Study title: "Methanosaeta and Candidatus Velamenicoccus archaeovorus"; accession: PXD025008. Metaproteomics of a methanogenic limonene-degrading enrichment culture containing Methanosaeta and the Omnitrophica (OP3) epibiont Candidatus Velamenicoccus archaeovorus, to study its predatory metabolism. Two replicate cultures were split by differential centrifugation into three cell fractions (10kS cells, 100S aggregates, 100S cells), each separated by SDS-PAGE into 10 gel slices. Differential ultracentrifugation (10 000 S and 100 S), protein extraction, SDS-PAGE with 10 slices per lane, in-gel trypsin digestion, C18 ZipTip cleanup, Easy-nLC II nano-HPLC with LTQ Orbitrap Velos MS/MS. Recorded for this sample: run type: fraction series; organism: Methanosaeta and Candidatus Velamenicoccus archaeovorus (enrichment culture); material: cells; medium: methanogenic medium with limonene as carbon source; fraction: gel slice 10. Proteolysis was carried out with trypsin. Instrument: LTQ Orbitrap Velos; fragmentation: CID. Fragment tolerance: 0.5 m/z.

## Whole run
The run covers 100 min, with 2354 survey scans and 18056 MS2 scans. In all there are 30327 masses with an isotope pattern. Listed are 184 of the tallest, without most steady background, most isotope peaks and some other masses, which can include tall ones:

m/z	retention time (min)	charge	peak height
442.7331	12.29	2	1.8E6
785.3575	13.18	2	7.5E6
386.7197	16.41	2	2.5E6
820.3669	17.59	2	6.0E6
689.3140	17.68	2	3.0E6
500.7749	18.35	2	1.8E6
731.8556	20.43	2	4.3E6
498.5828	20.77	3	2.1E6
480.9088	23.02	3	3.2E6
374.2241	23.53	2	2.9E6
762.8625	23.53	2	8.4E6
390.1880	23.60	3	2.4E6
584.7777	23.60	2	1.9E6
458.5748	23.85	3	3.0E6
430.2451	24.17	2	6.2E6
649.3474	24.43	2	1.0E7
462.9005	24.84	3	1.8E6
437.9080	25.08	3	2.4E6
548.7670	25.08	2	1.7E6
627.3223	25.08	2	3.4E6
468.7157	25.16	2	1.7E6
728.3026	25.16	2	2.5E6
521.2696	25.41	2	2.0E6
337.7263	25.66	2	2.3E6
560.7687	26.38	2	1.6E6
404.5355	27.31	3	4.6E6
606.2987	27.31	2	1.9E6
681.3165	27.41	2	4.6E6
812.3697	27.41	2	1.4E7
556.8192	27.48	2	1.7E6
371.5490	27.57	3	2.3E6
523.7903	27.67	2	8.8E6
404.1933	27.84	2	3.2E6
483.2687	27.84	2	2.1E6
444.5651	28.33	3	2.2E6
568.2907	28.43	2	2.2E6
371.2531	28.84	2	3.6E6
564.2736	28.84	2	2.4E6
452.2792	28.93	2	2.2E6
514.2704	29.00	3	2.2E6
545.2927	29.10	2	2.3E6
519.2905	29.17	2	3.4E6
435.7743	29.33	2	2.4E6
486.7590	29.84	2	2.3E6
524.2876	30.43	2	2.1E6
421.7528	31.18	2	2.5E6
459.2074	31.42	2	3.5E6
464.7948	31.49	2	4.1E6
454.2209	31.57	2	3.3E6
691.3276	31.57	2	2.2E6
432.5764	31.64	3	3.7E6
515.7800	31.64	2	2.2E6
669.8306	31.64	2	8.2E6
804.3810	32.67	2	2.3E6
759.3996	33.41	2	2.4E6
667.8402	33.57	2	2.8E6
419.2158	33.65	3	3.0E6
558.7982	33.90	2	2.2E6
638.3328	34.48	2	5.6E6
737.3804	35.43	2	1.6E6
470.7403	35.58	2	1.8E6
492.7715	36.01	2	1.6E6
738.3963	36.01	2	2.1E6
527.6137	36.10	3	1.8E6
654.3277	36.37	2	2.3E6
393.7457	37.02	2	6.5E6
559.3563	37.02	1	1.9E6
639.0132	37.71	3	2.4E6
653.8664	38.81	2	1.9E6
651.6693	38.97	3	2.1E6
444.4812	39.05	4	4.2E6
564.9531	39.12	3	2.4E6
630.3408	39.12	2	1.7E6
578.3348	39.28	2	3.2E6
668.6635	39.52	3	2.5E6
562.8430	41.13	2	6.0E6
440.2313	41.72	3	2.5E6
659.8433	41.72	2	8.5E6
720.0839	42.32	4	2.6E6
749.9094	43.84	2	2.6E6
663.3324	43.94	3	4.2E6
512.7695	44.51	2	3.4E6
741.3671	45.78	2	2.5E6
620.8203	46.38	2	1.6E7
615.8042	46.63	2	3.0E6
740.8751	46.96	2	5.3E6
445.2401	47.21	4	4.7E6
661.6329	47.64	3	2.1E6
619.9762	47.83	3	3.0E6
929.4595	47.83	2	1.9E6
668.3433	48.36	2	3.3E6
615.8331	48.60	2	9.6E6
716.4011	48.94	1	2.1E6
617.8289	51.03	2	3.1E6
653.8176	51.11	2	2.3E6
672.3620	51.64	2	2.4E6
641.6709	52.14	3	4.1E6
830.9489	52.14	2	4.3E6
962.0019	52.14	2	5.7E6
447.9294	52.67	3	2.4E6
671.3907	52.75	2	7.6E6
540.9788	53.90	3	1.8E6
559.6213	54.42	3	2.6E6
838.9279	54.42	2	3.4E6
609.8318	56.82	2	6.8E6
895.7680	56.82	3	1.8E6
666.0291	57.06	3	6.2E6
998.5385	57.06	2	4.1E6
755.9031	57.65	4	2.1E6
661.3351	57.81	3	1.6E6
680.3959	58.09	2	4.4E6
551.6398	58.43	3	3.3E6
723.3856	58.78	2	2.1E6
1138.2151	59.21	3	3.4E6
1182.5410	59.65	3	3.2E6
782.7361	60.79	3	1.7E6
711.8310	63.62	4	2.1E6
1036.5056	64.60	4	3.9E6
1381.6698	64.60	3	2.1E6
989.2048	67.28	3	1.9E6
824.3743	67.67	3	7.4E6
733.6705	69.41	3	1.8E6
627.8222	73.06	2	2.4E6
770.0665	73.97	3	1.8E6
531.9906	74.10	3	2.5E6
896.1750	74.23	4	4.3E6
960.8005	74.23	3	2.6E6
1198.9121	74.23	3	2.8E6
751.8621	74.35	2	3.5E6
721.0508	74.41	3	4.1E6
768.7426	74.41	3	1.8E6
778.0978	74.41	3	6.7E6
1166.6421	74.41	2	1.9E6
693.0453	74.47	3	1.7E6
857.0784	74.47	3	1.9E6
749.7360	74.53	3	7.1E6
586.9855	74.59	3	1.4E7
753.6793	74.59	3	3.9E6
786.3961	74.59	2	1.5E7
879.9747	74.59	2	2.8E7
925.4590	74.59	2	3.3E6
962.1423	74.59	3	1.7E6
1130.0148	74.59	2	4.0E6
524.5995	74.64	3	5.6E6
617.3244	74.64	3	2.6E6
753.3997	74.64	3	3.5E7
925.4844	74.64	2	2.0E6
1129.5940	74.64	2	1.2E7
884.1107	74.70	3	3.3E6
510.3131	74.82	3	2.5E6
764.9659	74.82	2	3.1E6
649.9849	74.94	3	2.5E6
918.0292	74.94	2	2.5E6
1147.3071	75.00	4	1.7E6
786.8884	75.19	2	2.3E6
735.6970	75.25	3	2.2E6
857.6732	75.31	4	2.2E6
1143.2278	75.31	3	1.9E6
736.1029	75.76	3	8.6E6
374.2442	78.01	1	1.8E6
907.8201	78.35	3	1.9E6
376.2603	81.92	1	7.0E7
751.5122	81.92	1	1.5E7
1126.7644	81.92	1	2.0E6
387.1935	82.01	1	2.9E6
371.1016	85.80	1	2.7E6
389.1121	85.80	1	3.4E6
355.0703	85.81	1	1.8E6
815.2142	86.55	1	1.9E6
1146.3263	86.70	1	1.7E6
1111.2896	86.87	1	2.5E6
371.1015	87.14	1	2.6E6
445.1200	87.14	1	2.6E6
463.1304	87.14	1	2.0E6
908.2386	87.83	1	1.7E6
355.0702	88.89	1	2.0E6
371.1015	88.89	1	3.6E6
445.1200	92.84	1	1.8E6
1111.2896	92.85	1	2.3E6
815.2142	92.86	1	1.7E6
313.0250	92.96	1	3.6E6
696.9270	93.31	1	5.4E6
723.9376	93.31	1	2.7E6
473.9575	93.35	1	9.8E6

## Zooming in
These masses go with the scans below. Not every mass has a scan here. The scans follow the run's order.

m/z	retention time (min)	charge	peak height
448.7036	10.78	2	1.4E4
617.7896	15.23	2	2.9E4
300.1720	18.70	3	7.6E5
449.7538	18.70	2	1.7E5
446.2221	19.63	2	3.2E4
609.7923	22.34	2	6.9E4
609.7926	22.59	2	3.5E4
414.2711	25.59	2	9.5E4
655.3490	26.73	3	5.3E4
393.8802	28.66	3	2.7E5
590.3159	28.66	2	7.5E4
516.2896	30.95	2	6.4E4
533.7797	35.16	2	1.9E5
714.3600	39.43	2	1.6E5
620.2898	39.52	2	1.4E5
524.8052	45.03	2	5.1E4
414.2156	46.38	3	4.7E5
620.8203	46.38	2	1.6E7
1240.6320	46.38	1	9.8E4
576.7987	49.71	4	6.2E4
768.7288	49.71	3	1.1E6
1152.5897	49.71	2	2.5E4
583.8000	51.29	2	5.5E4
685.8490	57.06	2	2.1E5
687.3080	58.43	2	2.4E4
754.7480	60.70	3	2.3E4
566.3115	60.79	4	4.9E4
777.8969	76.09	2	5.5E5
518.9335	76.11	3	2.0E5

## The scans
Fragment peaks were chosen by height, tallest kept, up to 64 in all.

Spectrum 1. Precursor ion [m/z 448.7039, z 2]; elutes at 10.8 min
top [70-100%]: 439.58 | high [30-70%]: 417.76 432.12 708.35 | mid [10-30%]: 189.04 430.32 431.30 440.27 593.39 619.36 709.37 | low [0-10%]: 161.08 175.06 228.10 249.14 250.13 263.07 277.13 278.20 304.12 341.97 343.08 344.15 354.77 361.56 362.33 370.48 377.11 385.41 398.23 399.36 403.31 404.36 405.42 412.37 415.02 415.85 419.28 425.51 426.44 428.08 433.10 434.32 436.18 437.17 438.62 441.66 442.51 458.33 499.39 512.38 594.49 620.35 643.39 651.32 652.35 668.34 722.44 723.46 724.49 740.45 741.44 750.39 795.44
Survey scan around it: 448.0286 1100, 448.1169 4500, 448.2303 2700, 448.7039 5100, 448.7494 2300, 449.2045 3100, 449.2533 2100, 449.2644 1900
Peptide call: TSGPDYEK
Conf.: very strong, 99%
Peak identities:
- 161.08: a2
- 189.04: b2
- 228.10: b3-18
- 343.08: b4
- 354.77: y6(2+)
- 439.58: precursor-18(2+)
- 458.33: b5
- 651.32: y5
- 652.35: y5+i
- 708.35: y6
- 709.37: y6+i
- 750.39: b7
- 795.44: y7

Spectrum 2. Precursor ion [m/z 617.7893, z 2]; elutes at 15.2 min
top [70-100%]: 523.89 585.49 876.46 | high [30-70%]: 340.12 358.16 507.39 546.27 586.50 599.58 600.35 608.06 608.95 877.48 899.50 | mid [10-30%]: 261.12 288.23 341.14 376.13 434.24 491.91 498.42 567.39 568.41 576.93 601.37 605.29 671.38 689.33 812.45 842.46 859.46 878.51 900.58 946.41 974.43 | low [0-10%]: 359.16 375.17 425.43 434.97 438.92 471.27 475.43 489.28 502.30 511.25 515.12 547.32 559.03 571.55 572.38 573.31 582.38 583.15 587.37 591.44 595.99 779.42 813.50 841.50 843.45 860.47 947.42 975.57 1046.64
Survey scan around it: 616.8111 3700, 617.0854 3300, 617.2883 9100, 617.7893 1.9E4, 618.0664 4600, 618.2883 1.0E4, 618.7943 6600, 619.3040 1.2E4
Peptide call: TSM(+15.99)GPQAGLDNK
Conf.: very strong, 99%
Peak identities:
- 261.12: y2
- 358.16: y3-18
- 375.17: b4-18
- 376.13: y3
- 471.27: y4-18
- 489.28: y4
- 523.89: y10(2+)
- 546.27: y5
- 547.32: y5+i
- 567.39: y11(2+)
- 608.95: precursor-18(2+)
- 689.33: b7
- 841.50: b9-18
- 842.46: y8
- 843.45: y8+i
- 859.46: b9
- 860.47: b9+i
- 899.50: y9
- 900.58: y9+i
- 946.41: a10
- 974.43: b10
- 975.57: b10+i

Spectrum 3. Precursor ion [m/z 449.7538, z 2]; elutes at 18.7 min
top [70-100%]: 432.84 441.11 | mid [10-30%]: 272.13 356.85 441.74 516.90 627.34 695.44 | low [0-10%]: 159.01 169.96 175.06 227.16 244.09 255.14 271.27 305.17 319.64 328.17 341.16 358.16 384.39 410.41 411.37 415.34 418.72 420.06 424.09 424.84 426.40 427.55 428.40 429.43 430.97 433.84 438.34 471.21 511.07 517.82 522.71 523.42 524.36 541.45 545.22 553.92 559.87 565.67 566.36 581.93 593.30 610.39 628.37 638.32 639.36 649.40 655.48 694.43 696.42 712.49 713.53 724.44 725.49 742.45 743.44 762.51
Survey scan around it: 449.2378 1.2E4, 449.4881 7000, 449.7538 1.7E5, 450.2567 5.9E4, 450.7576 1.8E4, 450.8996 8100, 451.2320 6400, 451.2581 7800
Peptide call: WGNIRPR
Conf.: very strong, 99%
Peak identities:
- 175.06: y1
- 244.09: b2
- 255.14: y2-17
- 272.13: y2
- 341.16: b3-17
- 356.85: y6(2+)
- 358.16: b3
- 411.37: y3-17
- 428.40: y3
- 429.43: y3+i
- 441.11: precursor-18(2+)
- 471.21: b4
- 524.36: y4-17
- 541.45: y4
- 610.39: b5-17
- 627.34: b5
- 628.37: b5+i
- 638.32: y5-17
- 639.36: y5-17+i
- 655.48: y5
- 695.44: y6-17
- 712.49: y6
- 713.53: y6+i
- 724.44: b6
- 725.49: b6+i

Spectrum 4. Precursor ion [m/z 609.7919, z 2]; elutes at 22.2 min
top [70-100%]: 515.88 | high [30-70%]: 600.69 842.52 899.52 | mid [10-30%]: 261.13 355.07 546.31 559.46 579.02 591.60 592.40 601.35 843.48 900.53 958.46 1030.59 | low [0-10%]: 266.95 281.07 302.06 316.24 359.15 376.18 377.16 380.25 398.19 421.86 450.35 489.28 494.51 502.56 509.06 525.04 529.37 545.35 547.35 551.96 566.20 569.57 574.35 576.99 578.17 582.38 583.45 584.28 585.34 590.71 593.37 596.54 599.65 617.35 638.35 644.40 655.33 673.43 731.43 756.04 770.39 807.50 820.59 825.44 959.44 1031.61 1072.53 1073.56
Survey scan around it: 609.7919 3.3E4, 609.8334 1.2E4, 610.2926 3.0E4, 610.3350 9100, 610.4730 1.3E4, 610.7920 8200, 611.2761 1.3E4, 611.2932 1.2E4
Against scan 2, the neutral mass is about 15.99 Da lighter. The peaks in common include scan 2's y2, y3, y4, y5, y8 and y9. Moved by the same mass, divided by the ion's charge: scan 2's b7 to 673.43, b9 to 843.48, b10 to 958.46, y10(2+) to 515.88, y11(2+) to 559.46.
Peptide call: TSMGPQAGLDNK
Conf.: very strong, 99%
Peak identities:
- 261.13: y2
- 302.06: b3-18
- 376.18: y3
- 421.86: y8(2+)
- 489.28: y4
- 515.88: y10(2+)
- 529.37: y5-17
- 546.31: y5
- 547.35: y5+i
- 559.46: y11(2+)
- 584.28: b6-18
- 600.69: precursor-18(2+)
- 617.35: y6
- 655.33: b7-18
- 673.43: b7
- 842.52: y8
- 843.48: b9
- 899.52: y9
- 900.53: y9+i
- 958.46: b10
- 959.44: b10+i
- 1030.59: y10
- 1031.61: y10+i
- 1072.53: b11
- 1073.56: b11+i

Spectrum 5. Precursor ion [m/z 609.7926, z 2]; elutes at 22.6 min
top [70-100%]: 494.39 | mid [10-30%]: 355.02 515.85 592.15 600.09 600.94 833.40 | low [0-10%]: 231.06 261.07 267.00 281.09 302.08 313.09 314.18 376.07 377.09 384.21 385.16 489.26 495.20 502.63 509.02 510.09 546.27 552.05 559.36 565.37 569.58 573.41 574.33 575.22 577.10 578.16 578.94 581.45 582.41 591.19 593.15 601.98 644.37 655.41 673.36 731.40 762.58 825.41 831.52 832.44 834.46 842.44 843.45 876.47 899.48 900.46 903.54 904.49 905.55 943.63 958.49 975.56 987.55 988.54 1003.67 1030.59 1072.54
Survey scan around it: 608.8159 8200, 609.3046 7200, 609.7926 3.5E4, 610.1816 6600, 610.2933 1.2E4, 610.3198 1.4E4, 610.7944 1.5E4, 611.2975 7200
Same precursor as scan 4 and at about the same time. The peaks in common include that scan's y3, y4, y5, y8, y9, y10, y10(2+) and y11(2+).
Peptide call: TSMGPQAGLDNK
Conf.: very strong, 99%
Peak identities:
- 261.07: y2
- 376.07: y3
- 489.26: y4
- 515.85: y10(2+)
- 546.27: y5
- 559.36: y11(2+)
- 673.36: b7
- 842.44: y8
- 843.45: b9
- 899.48: y9
- 900.46: y9+i
- 958.49: b10
- 1030.59: y10

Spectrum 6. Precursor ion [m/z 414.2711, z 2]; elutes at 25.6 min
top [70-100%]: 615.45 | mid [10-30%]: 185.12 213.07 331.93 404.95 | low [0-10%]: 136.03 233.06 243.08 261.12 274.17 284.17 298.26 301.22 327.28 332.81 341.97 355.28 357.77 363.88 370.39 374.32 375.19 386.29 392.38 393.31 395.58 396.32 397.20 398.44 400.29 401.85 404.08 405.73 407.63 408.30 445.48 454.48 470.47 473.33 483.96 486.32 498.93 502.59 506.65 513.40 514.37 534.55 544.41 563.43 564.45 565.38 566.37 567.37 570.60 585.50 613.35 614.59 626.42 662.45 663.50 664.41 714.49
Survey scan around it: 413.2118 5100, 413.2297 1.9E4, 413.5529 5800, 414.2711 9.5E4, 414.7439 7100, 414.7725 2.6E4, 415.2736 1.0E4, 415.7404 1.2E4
Peptide call: IVAAVNIK
Conf.: strong, 85%
Peak identities:
- 185.12: a2
- 213.07: b2
- 284.17: b3
- 357.77: y7(2+)
- 404.95: precursor-18(2+)
- 473.33: y4
- 544.41: y5
- 615.45: y6
- 714.49: y7

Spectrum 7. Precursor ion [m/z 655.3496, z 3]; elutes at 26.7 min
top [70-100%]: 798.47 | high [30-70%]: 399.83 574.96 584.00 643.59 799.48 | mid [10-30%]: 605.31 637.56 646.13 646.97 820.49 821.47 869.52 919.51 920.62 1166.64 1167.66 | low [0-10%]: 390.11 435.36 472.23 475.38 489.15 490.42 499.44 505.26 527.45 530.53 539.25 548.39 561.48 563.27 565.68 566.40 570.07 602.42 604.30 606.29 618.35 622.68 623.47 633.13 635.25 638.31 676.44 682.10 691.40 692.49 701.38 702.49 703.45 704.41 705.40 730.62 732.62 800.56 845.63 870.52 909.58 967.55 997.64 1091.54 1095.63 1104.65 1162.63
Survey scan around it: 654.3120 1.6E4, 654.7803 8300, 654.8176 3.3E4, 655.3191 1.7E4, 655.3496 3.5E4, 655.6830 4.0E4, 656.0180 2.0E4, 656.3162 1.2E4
Peptide call: SKITATYTTQAPPVTEQK
Conf.: very strong, 99%
Peak identities:
- 399.83: y7(2+)
- 499.44: y9(2+)
- 505.26: y4
- 548.39: b10(2+)
- 574.96: b11-18(2+)
- 584.00: b11(2+)
- 602.42: b6
- 604.30: y5
- 682.10: y12(2+)
- 701.38: y6
- 702.49: y6+i
- 730.62: b14(2+)
- 732.62: y13(2+)
- 798.47: y7
- 799.48: y7+i
- 845.63: b16(2+)
- 869.52: y8
- 870.52: y8+i
- 909.58: b17(2+)
- 967.55: b9
- 997.64: y9
- 1095.63: b10
- 1166.64: b11
- 1167.66: b11+i

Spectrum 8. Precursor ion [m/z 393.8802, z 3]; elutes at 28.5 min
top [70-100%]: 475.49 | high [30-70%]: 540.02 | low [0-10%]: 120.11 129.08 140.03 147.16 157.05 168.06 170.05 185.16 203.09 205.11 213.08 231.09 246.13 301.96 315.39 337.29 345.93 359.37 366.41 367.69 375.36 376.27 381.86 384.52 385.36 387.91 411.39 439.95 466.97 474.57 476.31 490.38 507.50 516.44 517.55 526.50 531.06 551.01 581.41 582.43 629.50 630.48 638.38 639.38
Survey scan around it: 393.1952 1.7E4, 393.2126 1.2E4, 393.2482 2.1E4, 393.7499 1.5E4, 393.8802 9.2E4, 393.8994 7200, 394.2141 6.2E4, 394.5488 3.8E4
Peptide call: TEAFEKDLVK
Conf.: very strong, 99%
Peak identities:
- 203.09: a2
- 231.09: b2
- 359.37: y3
- 439.95: y7(2+)
- 474.57: y4
- 475.49: y8(2+)
- 531.06: y9-18(2+)
- 540.02: y9(2+)

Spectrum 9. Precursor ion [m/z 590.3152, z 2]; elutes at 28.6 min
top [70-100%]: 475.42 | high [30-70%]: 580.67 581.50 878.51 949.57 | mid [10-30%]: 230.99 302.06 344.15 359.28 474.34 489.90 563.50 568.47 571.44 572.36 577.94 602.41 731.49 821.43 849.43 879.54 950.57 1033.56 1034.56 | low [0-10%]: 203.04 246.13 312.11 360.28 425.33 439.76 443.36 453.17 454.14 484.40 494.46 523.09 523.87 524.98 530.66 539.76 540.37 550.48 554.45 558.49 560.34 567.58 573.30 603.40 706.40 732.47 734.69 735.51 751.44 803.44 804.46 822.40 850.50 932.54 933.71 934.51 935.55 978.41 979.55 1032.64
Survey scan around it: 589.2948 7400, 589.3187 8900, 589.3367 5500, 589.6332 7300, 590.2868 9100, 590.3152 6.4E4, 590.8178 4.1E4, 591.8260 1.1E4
Same neutral mass as scan 8, in a different charge state and at about the same time. Recurring here: that scan's b2, y3, y4, y7(2+), y8(2+) and y9(2+).
Peptide call: TEAFEKDLVK
Conf.: very strong, 99%
Peak identities:
- 203.04: a2
- 230.99: b2
- 246.13: y2
- 302.06: b3
- 359.28: y3
- 360.28: y3+i
- 439.76: y7(2+)
- 474.34: y4
- 475.42: y8(2+)
- 539.76: y9(2+)
- 560.34: b5-18
- 581.50: precursor-18(2+)
- 602.41: y5
- 603.40: y5+i
- 706.40: b6
- 731.49: y6
- 732.47: y6+i
- 803.44: b7-18
- 821.43: b7
- 822.40: b7+i
- 878.51: y7
- 879.54: y7+i
- 932.54: y8-17
- 934.51: b8
- 935.55: b8+i
- 949.57: y8
- 950.57: y8+i
- 1033.56: b9
- 1034.56: b9+i

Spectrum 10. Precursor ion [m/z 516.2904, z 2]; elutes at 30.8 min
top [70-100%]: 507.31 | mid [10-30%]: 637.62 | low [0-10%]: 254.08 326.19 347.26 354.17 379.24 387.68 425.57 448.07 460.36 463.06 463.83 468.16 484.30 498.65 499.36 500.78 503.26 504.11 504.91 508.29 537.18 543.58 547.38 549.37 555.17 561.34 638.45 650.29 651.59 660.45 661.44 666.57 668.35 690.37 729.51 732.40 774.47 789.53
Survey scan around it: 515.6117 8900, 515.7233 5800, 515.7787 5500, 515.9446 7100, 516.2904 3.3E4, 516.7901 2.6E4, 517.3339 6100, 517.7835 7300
Peptide call: QELNSISLK
Conf.: strong, 90%
Peak identities:
- 347.26: y3
- 387.68: y7(2+)
- 460.36: y4
- 507.31: precursor-18(2+)
- 547.38: y5
- 661.44: y6
- 774.47: y7

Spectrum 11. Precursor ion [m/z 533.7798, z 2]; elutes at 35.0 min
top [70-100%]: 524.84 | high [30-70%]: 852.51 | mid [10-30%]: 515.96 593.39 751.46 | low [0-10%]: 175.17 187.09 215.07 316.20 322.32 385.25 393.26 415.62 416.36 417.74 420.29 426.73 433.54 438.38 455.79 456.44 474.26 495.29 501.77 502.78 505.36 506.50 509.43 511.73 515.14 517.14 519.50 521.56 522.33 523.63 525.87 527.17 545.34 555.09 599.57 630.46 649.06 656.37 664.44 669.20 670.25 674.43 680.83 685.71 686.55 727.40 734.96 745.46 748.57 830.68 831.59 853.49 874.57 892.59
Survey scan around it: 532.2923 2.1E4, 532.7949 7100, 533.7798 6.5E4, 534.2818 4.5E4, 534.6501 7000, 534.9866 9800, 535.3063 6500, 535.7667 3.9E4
Peptide call: TLTSAAEAFR
Conf.: very strong, 99%
Peak identities:
- 215.07: b2
- 316.20: b3
- 322.32: y2
- 393.26: y3
- 426.73: y8(2+)
- 456.44: b5-18
- 474.26: b5
- 522.33: y4
- 524.84: precursor-18(2+)
- 593.39: y5
- 656.37: b7-18
- 664.44: y6
- 674.43: b7
- 745.46: b8
- 751.46: y7
- 852.51: y8
- 853.49: y8+i

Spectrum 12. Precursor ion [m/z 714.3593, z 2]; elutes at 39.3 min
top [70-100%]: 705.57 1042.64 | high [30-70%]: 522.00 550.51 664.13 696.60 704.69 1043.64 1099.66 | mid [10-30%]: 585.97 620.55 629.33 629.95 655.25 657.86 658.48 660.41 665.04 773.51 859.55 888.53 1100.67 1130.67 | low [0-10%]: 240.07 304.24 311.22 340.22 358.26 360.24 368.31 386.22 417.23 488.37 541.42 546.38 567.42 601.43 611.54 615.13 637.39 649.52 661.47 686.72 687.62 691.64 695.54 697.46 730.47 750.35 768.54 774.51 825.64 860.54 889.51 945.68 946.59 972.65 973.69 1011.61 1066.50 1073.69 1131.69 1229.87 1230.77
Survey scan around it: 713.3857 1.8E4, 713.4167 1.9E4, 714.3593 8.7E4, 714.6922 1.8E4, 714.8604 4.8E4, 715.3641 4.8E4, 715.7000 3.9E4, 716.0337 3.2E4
Peptide call: IGSAGPGDLNELER
Conf.: very strong, 99%
Peak identities:
- 240.07: b3-18
- 304.24: y2
- 311.22: b4-18
- 358.26: a5
- 368.31: b5-18
- 386.22: b5
- 417.23: y3
- 522.00: y9(2+)
- 546.38: y4
- 550.51: y10(2+)
- 585.97: y11(2+)
- 620.55: y12-18(2+)
- 629.33: y12(2+)
- 637.39: b8-18
- 655.25: b8
- 657.86: y13(2+)
- 660.41: y5
- 661.47: y5+i
- 705.57: precursor-18(2+)
- 768.54: b9
- 773.51: y6
- 774.51: y6+i
- 888.53: y7
- 889.51: y7+i
- 945.68: y8
- 946.59: y8+i
- 1011.61: b11
- 1042.64: y9
- 1043.64: y9+i
- 1099.66: y10
- 1100.67: y10+i

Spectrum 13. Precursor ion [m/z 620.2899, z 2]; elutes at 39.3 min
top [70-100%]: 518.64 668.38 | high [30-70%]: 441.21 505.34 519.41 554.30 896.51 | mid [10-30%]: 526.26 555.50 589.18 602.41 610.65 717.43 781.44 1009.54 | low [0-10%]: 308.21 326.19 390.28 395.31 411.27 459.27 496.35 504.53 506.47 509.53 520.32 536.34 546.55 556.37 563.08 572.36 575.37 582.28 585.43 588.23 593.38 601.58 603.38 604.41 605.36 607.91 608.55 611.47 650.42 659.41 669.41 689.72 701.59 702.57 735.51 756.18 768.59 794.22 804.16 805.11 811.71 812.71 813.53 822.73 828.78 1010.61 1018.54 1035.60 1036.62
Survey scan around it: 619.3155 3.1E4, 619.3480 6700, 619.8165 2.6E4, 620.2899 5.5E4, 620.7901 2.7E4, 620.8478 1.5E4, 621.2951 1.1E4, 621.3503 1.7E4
Peptide call: ETIDLYDDAGK
Conf.: very strong, 99%
Peak identities:
- 390.28: y4
- 441.21: b4-18
- 459.27: b4
- 505.34: y5
- 506.47: y5+i
- 554.30: b5-18
- 572.36: b5
- 650.42: y6-18
- 668.38: y6
- 669.41: y6+i
- 717.43: b6-18
- 735.51: b6
- 781.44: y7
- 896.51: y8
- 1009.54: y9
- 1010.61: y9+i
- 1018.54: b9-18
- 1036.62: b9

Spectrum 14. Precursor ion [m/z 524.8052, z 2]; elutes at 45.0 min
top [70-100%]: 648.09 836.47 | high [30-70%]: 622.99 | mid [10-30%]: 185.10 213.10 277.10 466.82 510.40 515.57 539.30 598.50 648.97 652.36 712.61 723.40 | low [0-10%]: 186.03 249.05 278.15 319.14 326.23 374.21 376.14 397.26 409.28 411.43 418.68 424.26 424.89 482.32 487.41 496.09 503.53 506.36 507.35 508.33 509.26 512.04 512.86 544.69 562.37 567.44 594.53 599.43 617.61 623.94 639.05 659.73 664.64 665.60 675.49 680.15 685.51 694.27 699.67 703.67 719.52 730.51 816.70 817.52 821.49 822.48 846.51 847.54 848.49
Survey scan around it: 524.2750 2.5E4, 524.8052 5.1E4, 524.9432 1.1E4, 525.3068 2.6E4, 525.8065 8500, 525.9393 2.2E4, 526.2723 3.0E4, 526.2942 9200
Peptide call: IVIALGYGDK
Conf.: very strong, 99%
Peak identities:
- 185.10: a2
- 213.10: b2
- 319.14: y3
- 326.23: b3
- 397.26: b4
- 482.32: y4
- 510.40: b5
- 539.30: y5
- 567.44: b6
- 652.36: y6
- 712.61: b7-18
- 723.40: y7
- 730.51: b7
- 836.47: y8

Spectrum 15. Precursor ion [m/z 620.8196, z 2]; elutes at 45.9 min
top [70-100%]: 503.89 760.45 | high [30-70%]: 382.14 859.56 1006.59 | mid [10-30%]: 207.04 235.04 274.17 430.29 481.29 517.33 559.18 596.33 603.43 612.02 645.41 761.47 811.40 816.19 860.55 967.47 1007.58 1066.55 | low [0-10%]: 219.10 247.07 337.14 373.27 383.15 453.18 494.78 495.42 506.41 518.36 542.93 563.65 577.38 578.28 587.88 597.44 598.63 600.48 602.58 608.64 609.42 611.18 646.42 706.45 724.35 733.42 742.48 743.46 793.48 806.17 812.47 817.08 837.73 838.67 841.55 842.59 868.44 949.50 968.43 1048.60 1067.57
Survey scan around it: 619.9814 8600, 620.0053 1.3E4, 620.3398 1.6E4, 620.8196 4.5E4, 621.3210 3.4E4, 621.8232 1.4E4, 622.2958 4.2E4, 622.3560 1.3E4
Peptide call: SFFVDQSGVVR
Conf.: very strong, 99%
Peak identities:
- 207.04: a2
- 235.04: b2
- 274.17: y2
- 373.27: y3
- 382.14: b3
- 383.15: b3+i
- 430.29: y4
- 481.29: b4
- 503.89: y9(2+)
- 517.33: y5
- 518.36: y5+i
- 577.38: y10(2+)
- 596.33: b5
- 597.44: b5+i
- 612.02: precursor-18(2+)
- 645.41: y6
- 646.42: y6+i
- 706.45: b6-18
- 724.35: b6
- 742.48: y7-18
- 743.46: y7-17
- 760.45: y7
- 761.47: y7+i
- 793.48: b7-18
- 811.40: b7
- 812.47: b7+i
- 841.55: y8-18
- 859.56: y8
- 860.55: y8+i
- 868.44: b8
- 949.50: b9-18
- 967.47: b9
- 968.43: b9+i
- 1006.59: y9
- 1007.58: y9+i
- 1048.60: b10-18
- 1066.55: b10
- 1067.57: b10+i

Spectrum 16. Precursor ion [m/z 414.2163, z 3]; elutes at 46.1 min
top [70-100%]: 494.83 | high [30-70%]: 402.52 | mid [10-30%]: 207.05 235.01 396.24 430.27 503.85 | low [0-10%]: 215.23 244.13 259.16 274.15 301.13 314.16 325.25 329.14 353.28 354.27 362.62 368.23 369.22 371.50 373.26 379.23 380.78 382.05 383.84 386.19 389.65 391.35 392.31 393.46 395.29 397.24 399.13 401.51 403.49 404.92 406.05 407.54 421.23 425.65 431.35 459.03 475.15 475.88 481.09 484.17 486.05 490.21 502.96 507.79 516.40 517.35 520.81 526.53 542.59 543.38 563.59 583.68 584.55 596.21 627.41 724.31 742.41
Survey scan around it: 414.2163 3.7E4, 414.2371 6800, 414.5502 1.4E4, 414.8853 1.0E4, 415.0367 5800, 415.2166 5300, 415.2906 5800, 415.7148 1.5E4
Same neutral mass as scan 15, in a different charge state and at about the same time. Shared peaks include scan 15's b3, b4, b5, b6, y2, y3, y5 and y9(2+).
Peptide call: SFFVDQSGVVR
Conf.: very strong, 99%
Peak identities:
- 207.05: a2
- 235.01: b2
- 274.15: y2
- 362.62: b6(2+)
- 373.26: y3
- 382.05: b3
- 430.27: y4 or y8(2+)
- 481.09: b4
- 494.83: y9-18(2+)
- 503.85: y9(2+)
- 517.35: y5
- 596.21: b5
- 724.31: b6

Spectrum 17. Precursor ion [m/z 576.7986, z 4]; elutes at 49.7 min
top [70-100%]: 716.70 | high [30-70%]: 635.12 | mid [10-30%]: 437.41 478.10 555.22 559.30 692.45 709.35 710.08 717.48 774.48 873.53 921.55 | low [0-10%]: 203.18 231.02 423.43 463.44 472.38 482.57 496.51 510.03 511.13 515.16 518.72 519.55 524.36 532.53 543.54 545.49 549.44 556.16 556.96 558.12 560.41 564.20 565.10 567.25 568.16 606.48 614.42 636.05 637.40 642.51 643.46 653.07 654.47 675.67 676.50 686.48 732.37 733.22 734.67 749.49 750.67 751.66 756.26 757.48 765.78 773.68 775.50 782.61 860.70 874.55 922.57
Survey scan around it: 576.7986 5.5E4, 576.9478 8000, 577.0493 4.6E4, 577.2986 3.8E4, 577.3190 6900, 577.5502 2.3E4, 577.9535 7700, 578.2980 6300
Peptide call: TELGSDGNVYGVKDQVGIPLDK
Conf.: very strong, 99%
Peak identities:
- 203.18: a2
- 437.41: b9(2+)
- 472.38: y4
- 478.10: y13(3+)
- 635.12: y12(2+)
- 642.51: y6
- 643.46: y6+i
- 692.45: y20(3+)
- 709.35: b14-18(2+)
- 716.70: y13(2+)
- 774.48: b8
- 775.50: b8+i
- 782.61: b15(2+)
- 860.70: b17(2+)
- 873.53: b9
- 874.55: b9+i

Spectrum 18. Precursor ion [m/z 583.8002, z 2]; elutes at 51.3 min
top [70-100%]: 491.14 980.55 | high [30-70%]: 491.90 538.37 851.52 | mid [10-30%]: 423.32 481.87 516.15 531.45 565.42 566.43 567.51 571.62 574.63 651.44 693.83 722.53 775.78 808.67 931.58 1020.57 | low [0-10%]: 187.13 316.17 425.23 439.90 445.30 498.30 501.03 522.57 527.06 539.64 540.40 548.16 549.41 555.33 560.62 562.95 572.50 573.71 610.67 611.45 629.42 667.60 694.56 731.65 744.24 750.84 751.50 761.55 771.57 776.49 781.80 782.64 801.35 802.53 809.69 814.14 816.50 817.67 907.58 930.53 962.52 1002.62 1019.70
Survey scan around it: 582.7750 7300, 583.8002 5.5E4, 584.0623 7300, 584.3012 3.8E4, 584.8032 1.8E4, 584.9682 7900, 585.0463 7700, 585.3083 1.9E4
Peptide call: SVEEALDYIK
Conf.: very strong, 99%
Peak identities:
- 187.13: b2
- 316.17: b3
- 423.32: y3
- 445.30: b4
- 481.87: y8-18(2+)
- 491.14: y8(2+)
- 498.30: b5-18
- 516.15: b5
- 531.45: y9-18(2+)
- 538.37: y4
- 540.40: y9(2+)
- 611.45: b6-18
- 629.42: b6
- 651.44: y5
- 722.53: y6
- 851.52: y7
- 907.58: b8
- 962.52: y8-18
- 980.55: y8
- 1002.62: b9-18
- 1020.57: b9

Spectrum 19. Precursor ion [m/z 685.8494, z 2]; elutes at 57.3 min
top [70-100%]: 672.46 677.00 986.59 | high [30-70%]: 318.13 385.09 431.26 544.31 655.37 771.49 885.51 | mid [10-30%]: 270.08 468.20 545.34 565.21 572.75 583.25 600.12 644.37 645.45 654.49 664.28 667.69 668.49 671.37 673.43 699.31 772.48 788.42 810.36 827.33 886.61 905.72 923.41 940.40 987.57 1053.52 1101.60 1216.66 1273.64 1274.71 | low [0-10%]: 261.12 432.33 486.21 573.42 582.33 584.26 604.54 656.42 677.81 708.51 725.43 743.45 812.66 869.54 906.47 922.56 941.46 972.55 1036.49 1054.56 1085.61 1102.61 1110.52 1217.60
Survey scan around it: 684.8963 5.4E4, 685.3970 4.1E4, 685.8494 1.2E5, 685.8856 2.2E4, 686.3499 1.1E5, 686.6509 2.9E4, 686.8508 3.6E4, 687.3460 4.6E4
Peptide call: PGDDTNVQILGGGK
Conf.: very strong, 99%
Peak identities:
- 261.12: y3
- 270.08: b3
- 318.13: y4
- 385.09: b4
- 431.26: y5
- 432.33: y5+i
- 468.20: b5-18
- 486.21: b5
- 544.31: y6
- 545.34: y6+i
- 582.33: b6-18
- 583.25: b6-17
- 584.26: b6-17+i
- 655.37: y7-17
- 656.42: y7-17+i
- 672.46: y7
- 673.43: y7+i
- 677.00: precursor-18(2+)
- 699.31: b7
- 771.49: y8
- 772.48: y8+i
- 810.36: b8-17
- 827.33: b8
- 885.51: y9
- 886.61: y9+i
- 922.56: b9-18
- 923.41: b9-17
- 940.40: b9
- 941.46: b9+i
- 986.59: y10
- 987.57: y10+i
- 1036.49: b10-17
- 1053.52: b10
- 1054.56: b10+i
- 1101.60: y11
- 1102.61: y11+i
- 1110.52: b11
- 1216.66: y12
- 1217.60: y12+i
- 1273.64: y13
- 1274.71: y13+i

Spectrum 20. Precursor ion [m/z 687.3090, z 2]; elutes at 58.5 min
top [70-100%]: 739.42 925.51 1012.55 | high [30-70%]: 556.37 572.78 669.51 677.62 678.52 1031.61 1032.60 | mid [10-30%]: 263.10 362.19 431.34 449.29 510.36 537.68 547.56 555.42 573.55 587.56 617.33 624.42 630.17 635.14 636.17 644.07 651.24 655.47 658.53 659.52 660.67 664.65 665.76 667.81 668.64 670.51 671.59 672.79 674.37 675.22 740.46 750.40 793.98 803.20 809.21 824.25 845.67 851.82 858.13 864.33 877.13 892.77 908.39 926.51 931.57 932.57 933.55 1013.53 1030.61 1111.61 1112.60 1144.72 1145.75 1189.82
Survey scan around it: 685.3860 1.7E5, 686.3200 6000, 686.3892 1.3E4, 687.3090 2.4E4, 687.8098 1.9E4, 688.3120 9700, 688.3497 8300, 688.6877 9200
Peptide call: FDVSWDNSFTR
Conf.: very strong, 99%
Peak identities:
- 263.10: b2
- 362.19: b3
- 431.34: b4-18
- 449.29: b4
- 510.36: y4
- 556.37: y9(2+)
- 617.33: b5-18
- 624.42: y5
- 739.42: y6
- 740.46: y6+i
- 750.40: b6
- 925.51: y7
- 926.51: y7+i
- 1012.55: y8
- 1013.53: y8+i
- 1111.61: y9
- 1112.60: y9+i

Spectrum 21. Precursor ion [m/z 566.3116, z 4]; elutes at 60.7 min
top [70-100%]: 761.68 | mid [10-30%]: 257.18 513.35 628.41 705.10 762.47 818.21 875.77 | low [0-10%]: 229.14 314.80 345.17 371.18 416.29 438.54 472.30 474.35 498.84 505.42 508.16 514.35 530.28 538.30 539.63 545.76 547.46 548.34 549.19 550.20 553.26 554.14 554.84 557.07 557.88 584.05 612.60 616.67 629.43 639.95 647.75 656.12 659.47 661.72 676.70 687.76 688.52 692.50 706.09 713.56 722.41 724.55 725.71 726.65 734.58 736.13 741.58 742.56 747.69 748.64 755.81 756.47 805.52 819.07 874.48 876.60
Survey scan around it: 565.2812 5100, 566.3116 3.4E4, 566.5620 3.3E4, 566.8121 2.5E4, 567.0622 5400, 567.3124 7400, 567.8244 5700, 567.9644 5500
Peptide call: DKETFAIAPHIAGGIIDPAGLR
Conf.: very strong, 99%
Peak identities:
- 257.18: y5(2+)
- 416.29: y4
- 474.35: b4
- 513.35: y5
- 514.35: y5+i
- 545.76: b16(3+)
- 628.41: y6
- 629.43: y6+i
- 705.10: b14(2+)
- 741.58: y7
- 742.56: y7+i
- 761.68: b15(2+)
- 818.21: b16(2+)
- 875.77: b17(2+)

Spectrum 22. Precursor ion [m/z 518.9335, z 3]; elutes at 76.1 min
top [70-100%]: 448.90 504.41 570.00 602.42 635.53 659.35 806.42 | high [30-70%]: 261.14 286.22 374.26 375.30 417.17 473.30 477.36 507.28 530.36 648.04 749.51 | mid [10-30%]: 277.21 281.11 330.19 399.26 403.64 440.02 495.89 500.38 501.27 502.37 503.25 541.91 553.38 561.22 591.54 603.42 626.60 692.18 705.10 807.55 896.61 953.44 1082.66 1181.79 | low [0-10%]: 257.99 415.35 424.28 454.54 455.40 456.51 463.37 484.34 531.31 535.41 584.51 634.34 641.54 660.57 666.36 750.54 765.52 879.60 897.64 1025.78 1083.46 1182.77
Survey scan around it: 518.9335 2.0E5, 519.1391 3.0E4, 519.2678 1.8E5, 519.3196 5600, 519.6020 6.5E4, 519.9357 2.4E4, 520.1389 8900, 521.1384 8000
Peptide call: DGLMIEFFEVLNK
Conf.: very strong, 99%
Peak identities:
- 261.14: y2
- 286.22: b3
- 330.19: b6(2+)
- 374.26: y3
- 375.30: y6(2+)
- 399.26: b4-18
- 403.64: b7(2+)
- 417.17: b4
- 440.02: y7-18(2+)
- 448.90: y7(2+)
- 455.40: y4-18
- 473.30: y4
- 477.36: b8(2+)
- 530.36: b5
- 531.31: b5+i
- 541.91: b9(2+)
- 570.00: y9(2+)
- 591.54: b10(2+)
- 602.42: y5
- 603.42: y5+i
- 626.60: y10-18(2+)
- 635.53: y10(2+)
- 648.04: b11(2+)
- 659.35: b6
- 692.18: y11(2+)
- 705.10: b12(2+)
- 749.51: y6
- 750.54: y6+i
- 806.42: b7
- 807.55: b7+i
- 879.60: y7-17
- 896.61: y7
- 897.64: y7+i
- 953.44: b8
- 1025.78: y8
- 1082.66: b9
- 1083.46: b9+i

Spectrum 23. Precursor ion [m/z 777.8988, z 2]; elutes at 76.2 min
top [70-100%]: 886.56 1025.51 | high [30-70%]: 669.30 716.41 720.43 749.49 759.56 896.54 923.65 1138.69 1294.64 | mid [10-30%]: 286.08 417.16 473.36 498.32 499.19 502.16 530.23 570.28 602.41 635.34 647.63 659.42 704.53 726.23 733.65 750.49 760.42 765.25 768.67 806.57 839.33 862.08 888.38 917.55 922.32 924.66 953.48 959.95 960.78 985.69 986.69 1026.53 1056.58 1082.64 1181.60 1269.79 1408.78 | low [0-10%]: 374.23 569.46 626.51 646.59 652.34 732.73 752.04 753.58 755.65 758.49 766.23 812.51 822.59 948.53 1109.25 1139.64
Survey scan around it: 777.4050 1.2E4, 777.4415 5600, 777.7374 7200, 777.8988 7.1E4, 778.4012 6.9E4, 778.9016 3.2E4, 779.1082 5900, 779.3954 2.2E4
Same neutral mass as scan 22, at another charge and at about the same time. Shared peaks include scan 22's b9, y3, y4, y5, y6, y7, y8 and y10(2+).
Peptide call: DGLMIEFFEVLNK
Conf.: very strong, 99%
Peak identities:
- 286.08: b3
- 374.23: y3
- 417.16: b4
- 473.36: y4
- 530.23: b5
- 602.41: y5
- 635.34: y10(2+)
- 659.42: b6
- 720.43: y12(2+)
- 749.49: y6
- 750.49: y6+i
- 896.54: y7
- 953.48: b8
- 1025.51: y8
- 1026.53: y8+i
- 1082.64: b9
- 1138.69: y9
- 1139.64: y9+i
- 1181.60: b10
- 1269.79: y10
- 1294.64: b11
- 1408.78: b12

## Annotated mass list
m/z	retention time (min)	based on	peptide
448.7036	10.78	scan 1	TSGPDYEK
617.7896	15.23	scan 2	TSM(+15.99)GPQAGLDNK
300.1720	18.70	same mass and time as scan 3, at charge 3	WGNIRPR
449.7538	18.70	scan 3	WGNIRPR
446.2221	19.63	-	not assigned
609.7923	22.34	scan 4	TSMGPQAGLDNK
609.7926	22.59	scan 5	TSMGPQAGLDNK
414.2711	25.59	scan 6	IVAAVNIK
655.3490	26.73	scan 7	SKITATYTTQAPPVTEQK
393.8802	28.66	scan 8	TEAFEKDLVK
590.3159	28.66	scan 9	TEAFEKDLVK
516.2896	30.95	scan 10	QELNSISLK
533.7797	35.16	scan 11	TLTSAAEAFR
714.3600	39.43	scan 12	IGSAGPGDLNELER
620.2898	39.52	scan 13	ETIDLYDDAGK
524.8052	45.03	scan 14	IVIALGYGDK
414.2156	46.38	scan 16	SFFVDQSGVVR
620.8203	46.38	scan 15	SFFVDQSGVVR
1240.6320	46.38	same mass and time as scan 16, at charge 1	SFFVDQSGVVR
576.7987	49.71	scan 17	TELGSDGNVYGVKDQVGIPLDK
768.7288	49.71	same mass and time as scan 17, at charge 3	TELGSDGNVYGVKDQVGIPLDK
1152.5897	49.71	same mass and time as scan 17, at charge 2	TELGSDGNVYGVKDQVGIPLDK
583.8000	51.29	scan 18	SVEEALDYIK
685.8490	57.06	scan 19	PGDDTNVQILGGGK
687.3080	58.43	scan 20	FDVSWDNSFTR
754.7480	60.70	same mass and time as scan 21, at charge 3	DKETFAIAPHIAGGIIDPAGLR
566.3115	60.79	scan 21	DKETFAIAPHIAGGIIDPAGLR
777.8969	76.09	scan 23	DGLMIEFFEVLNK
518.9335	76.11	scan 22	DGLMIEFFEVLNK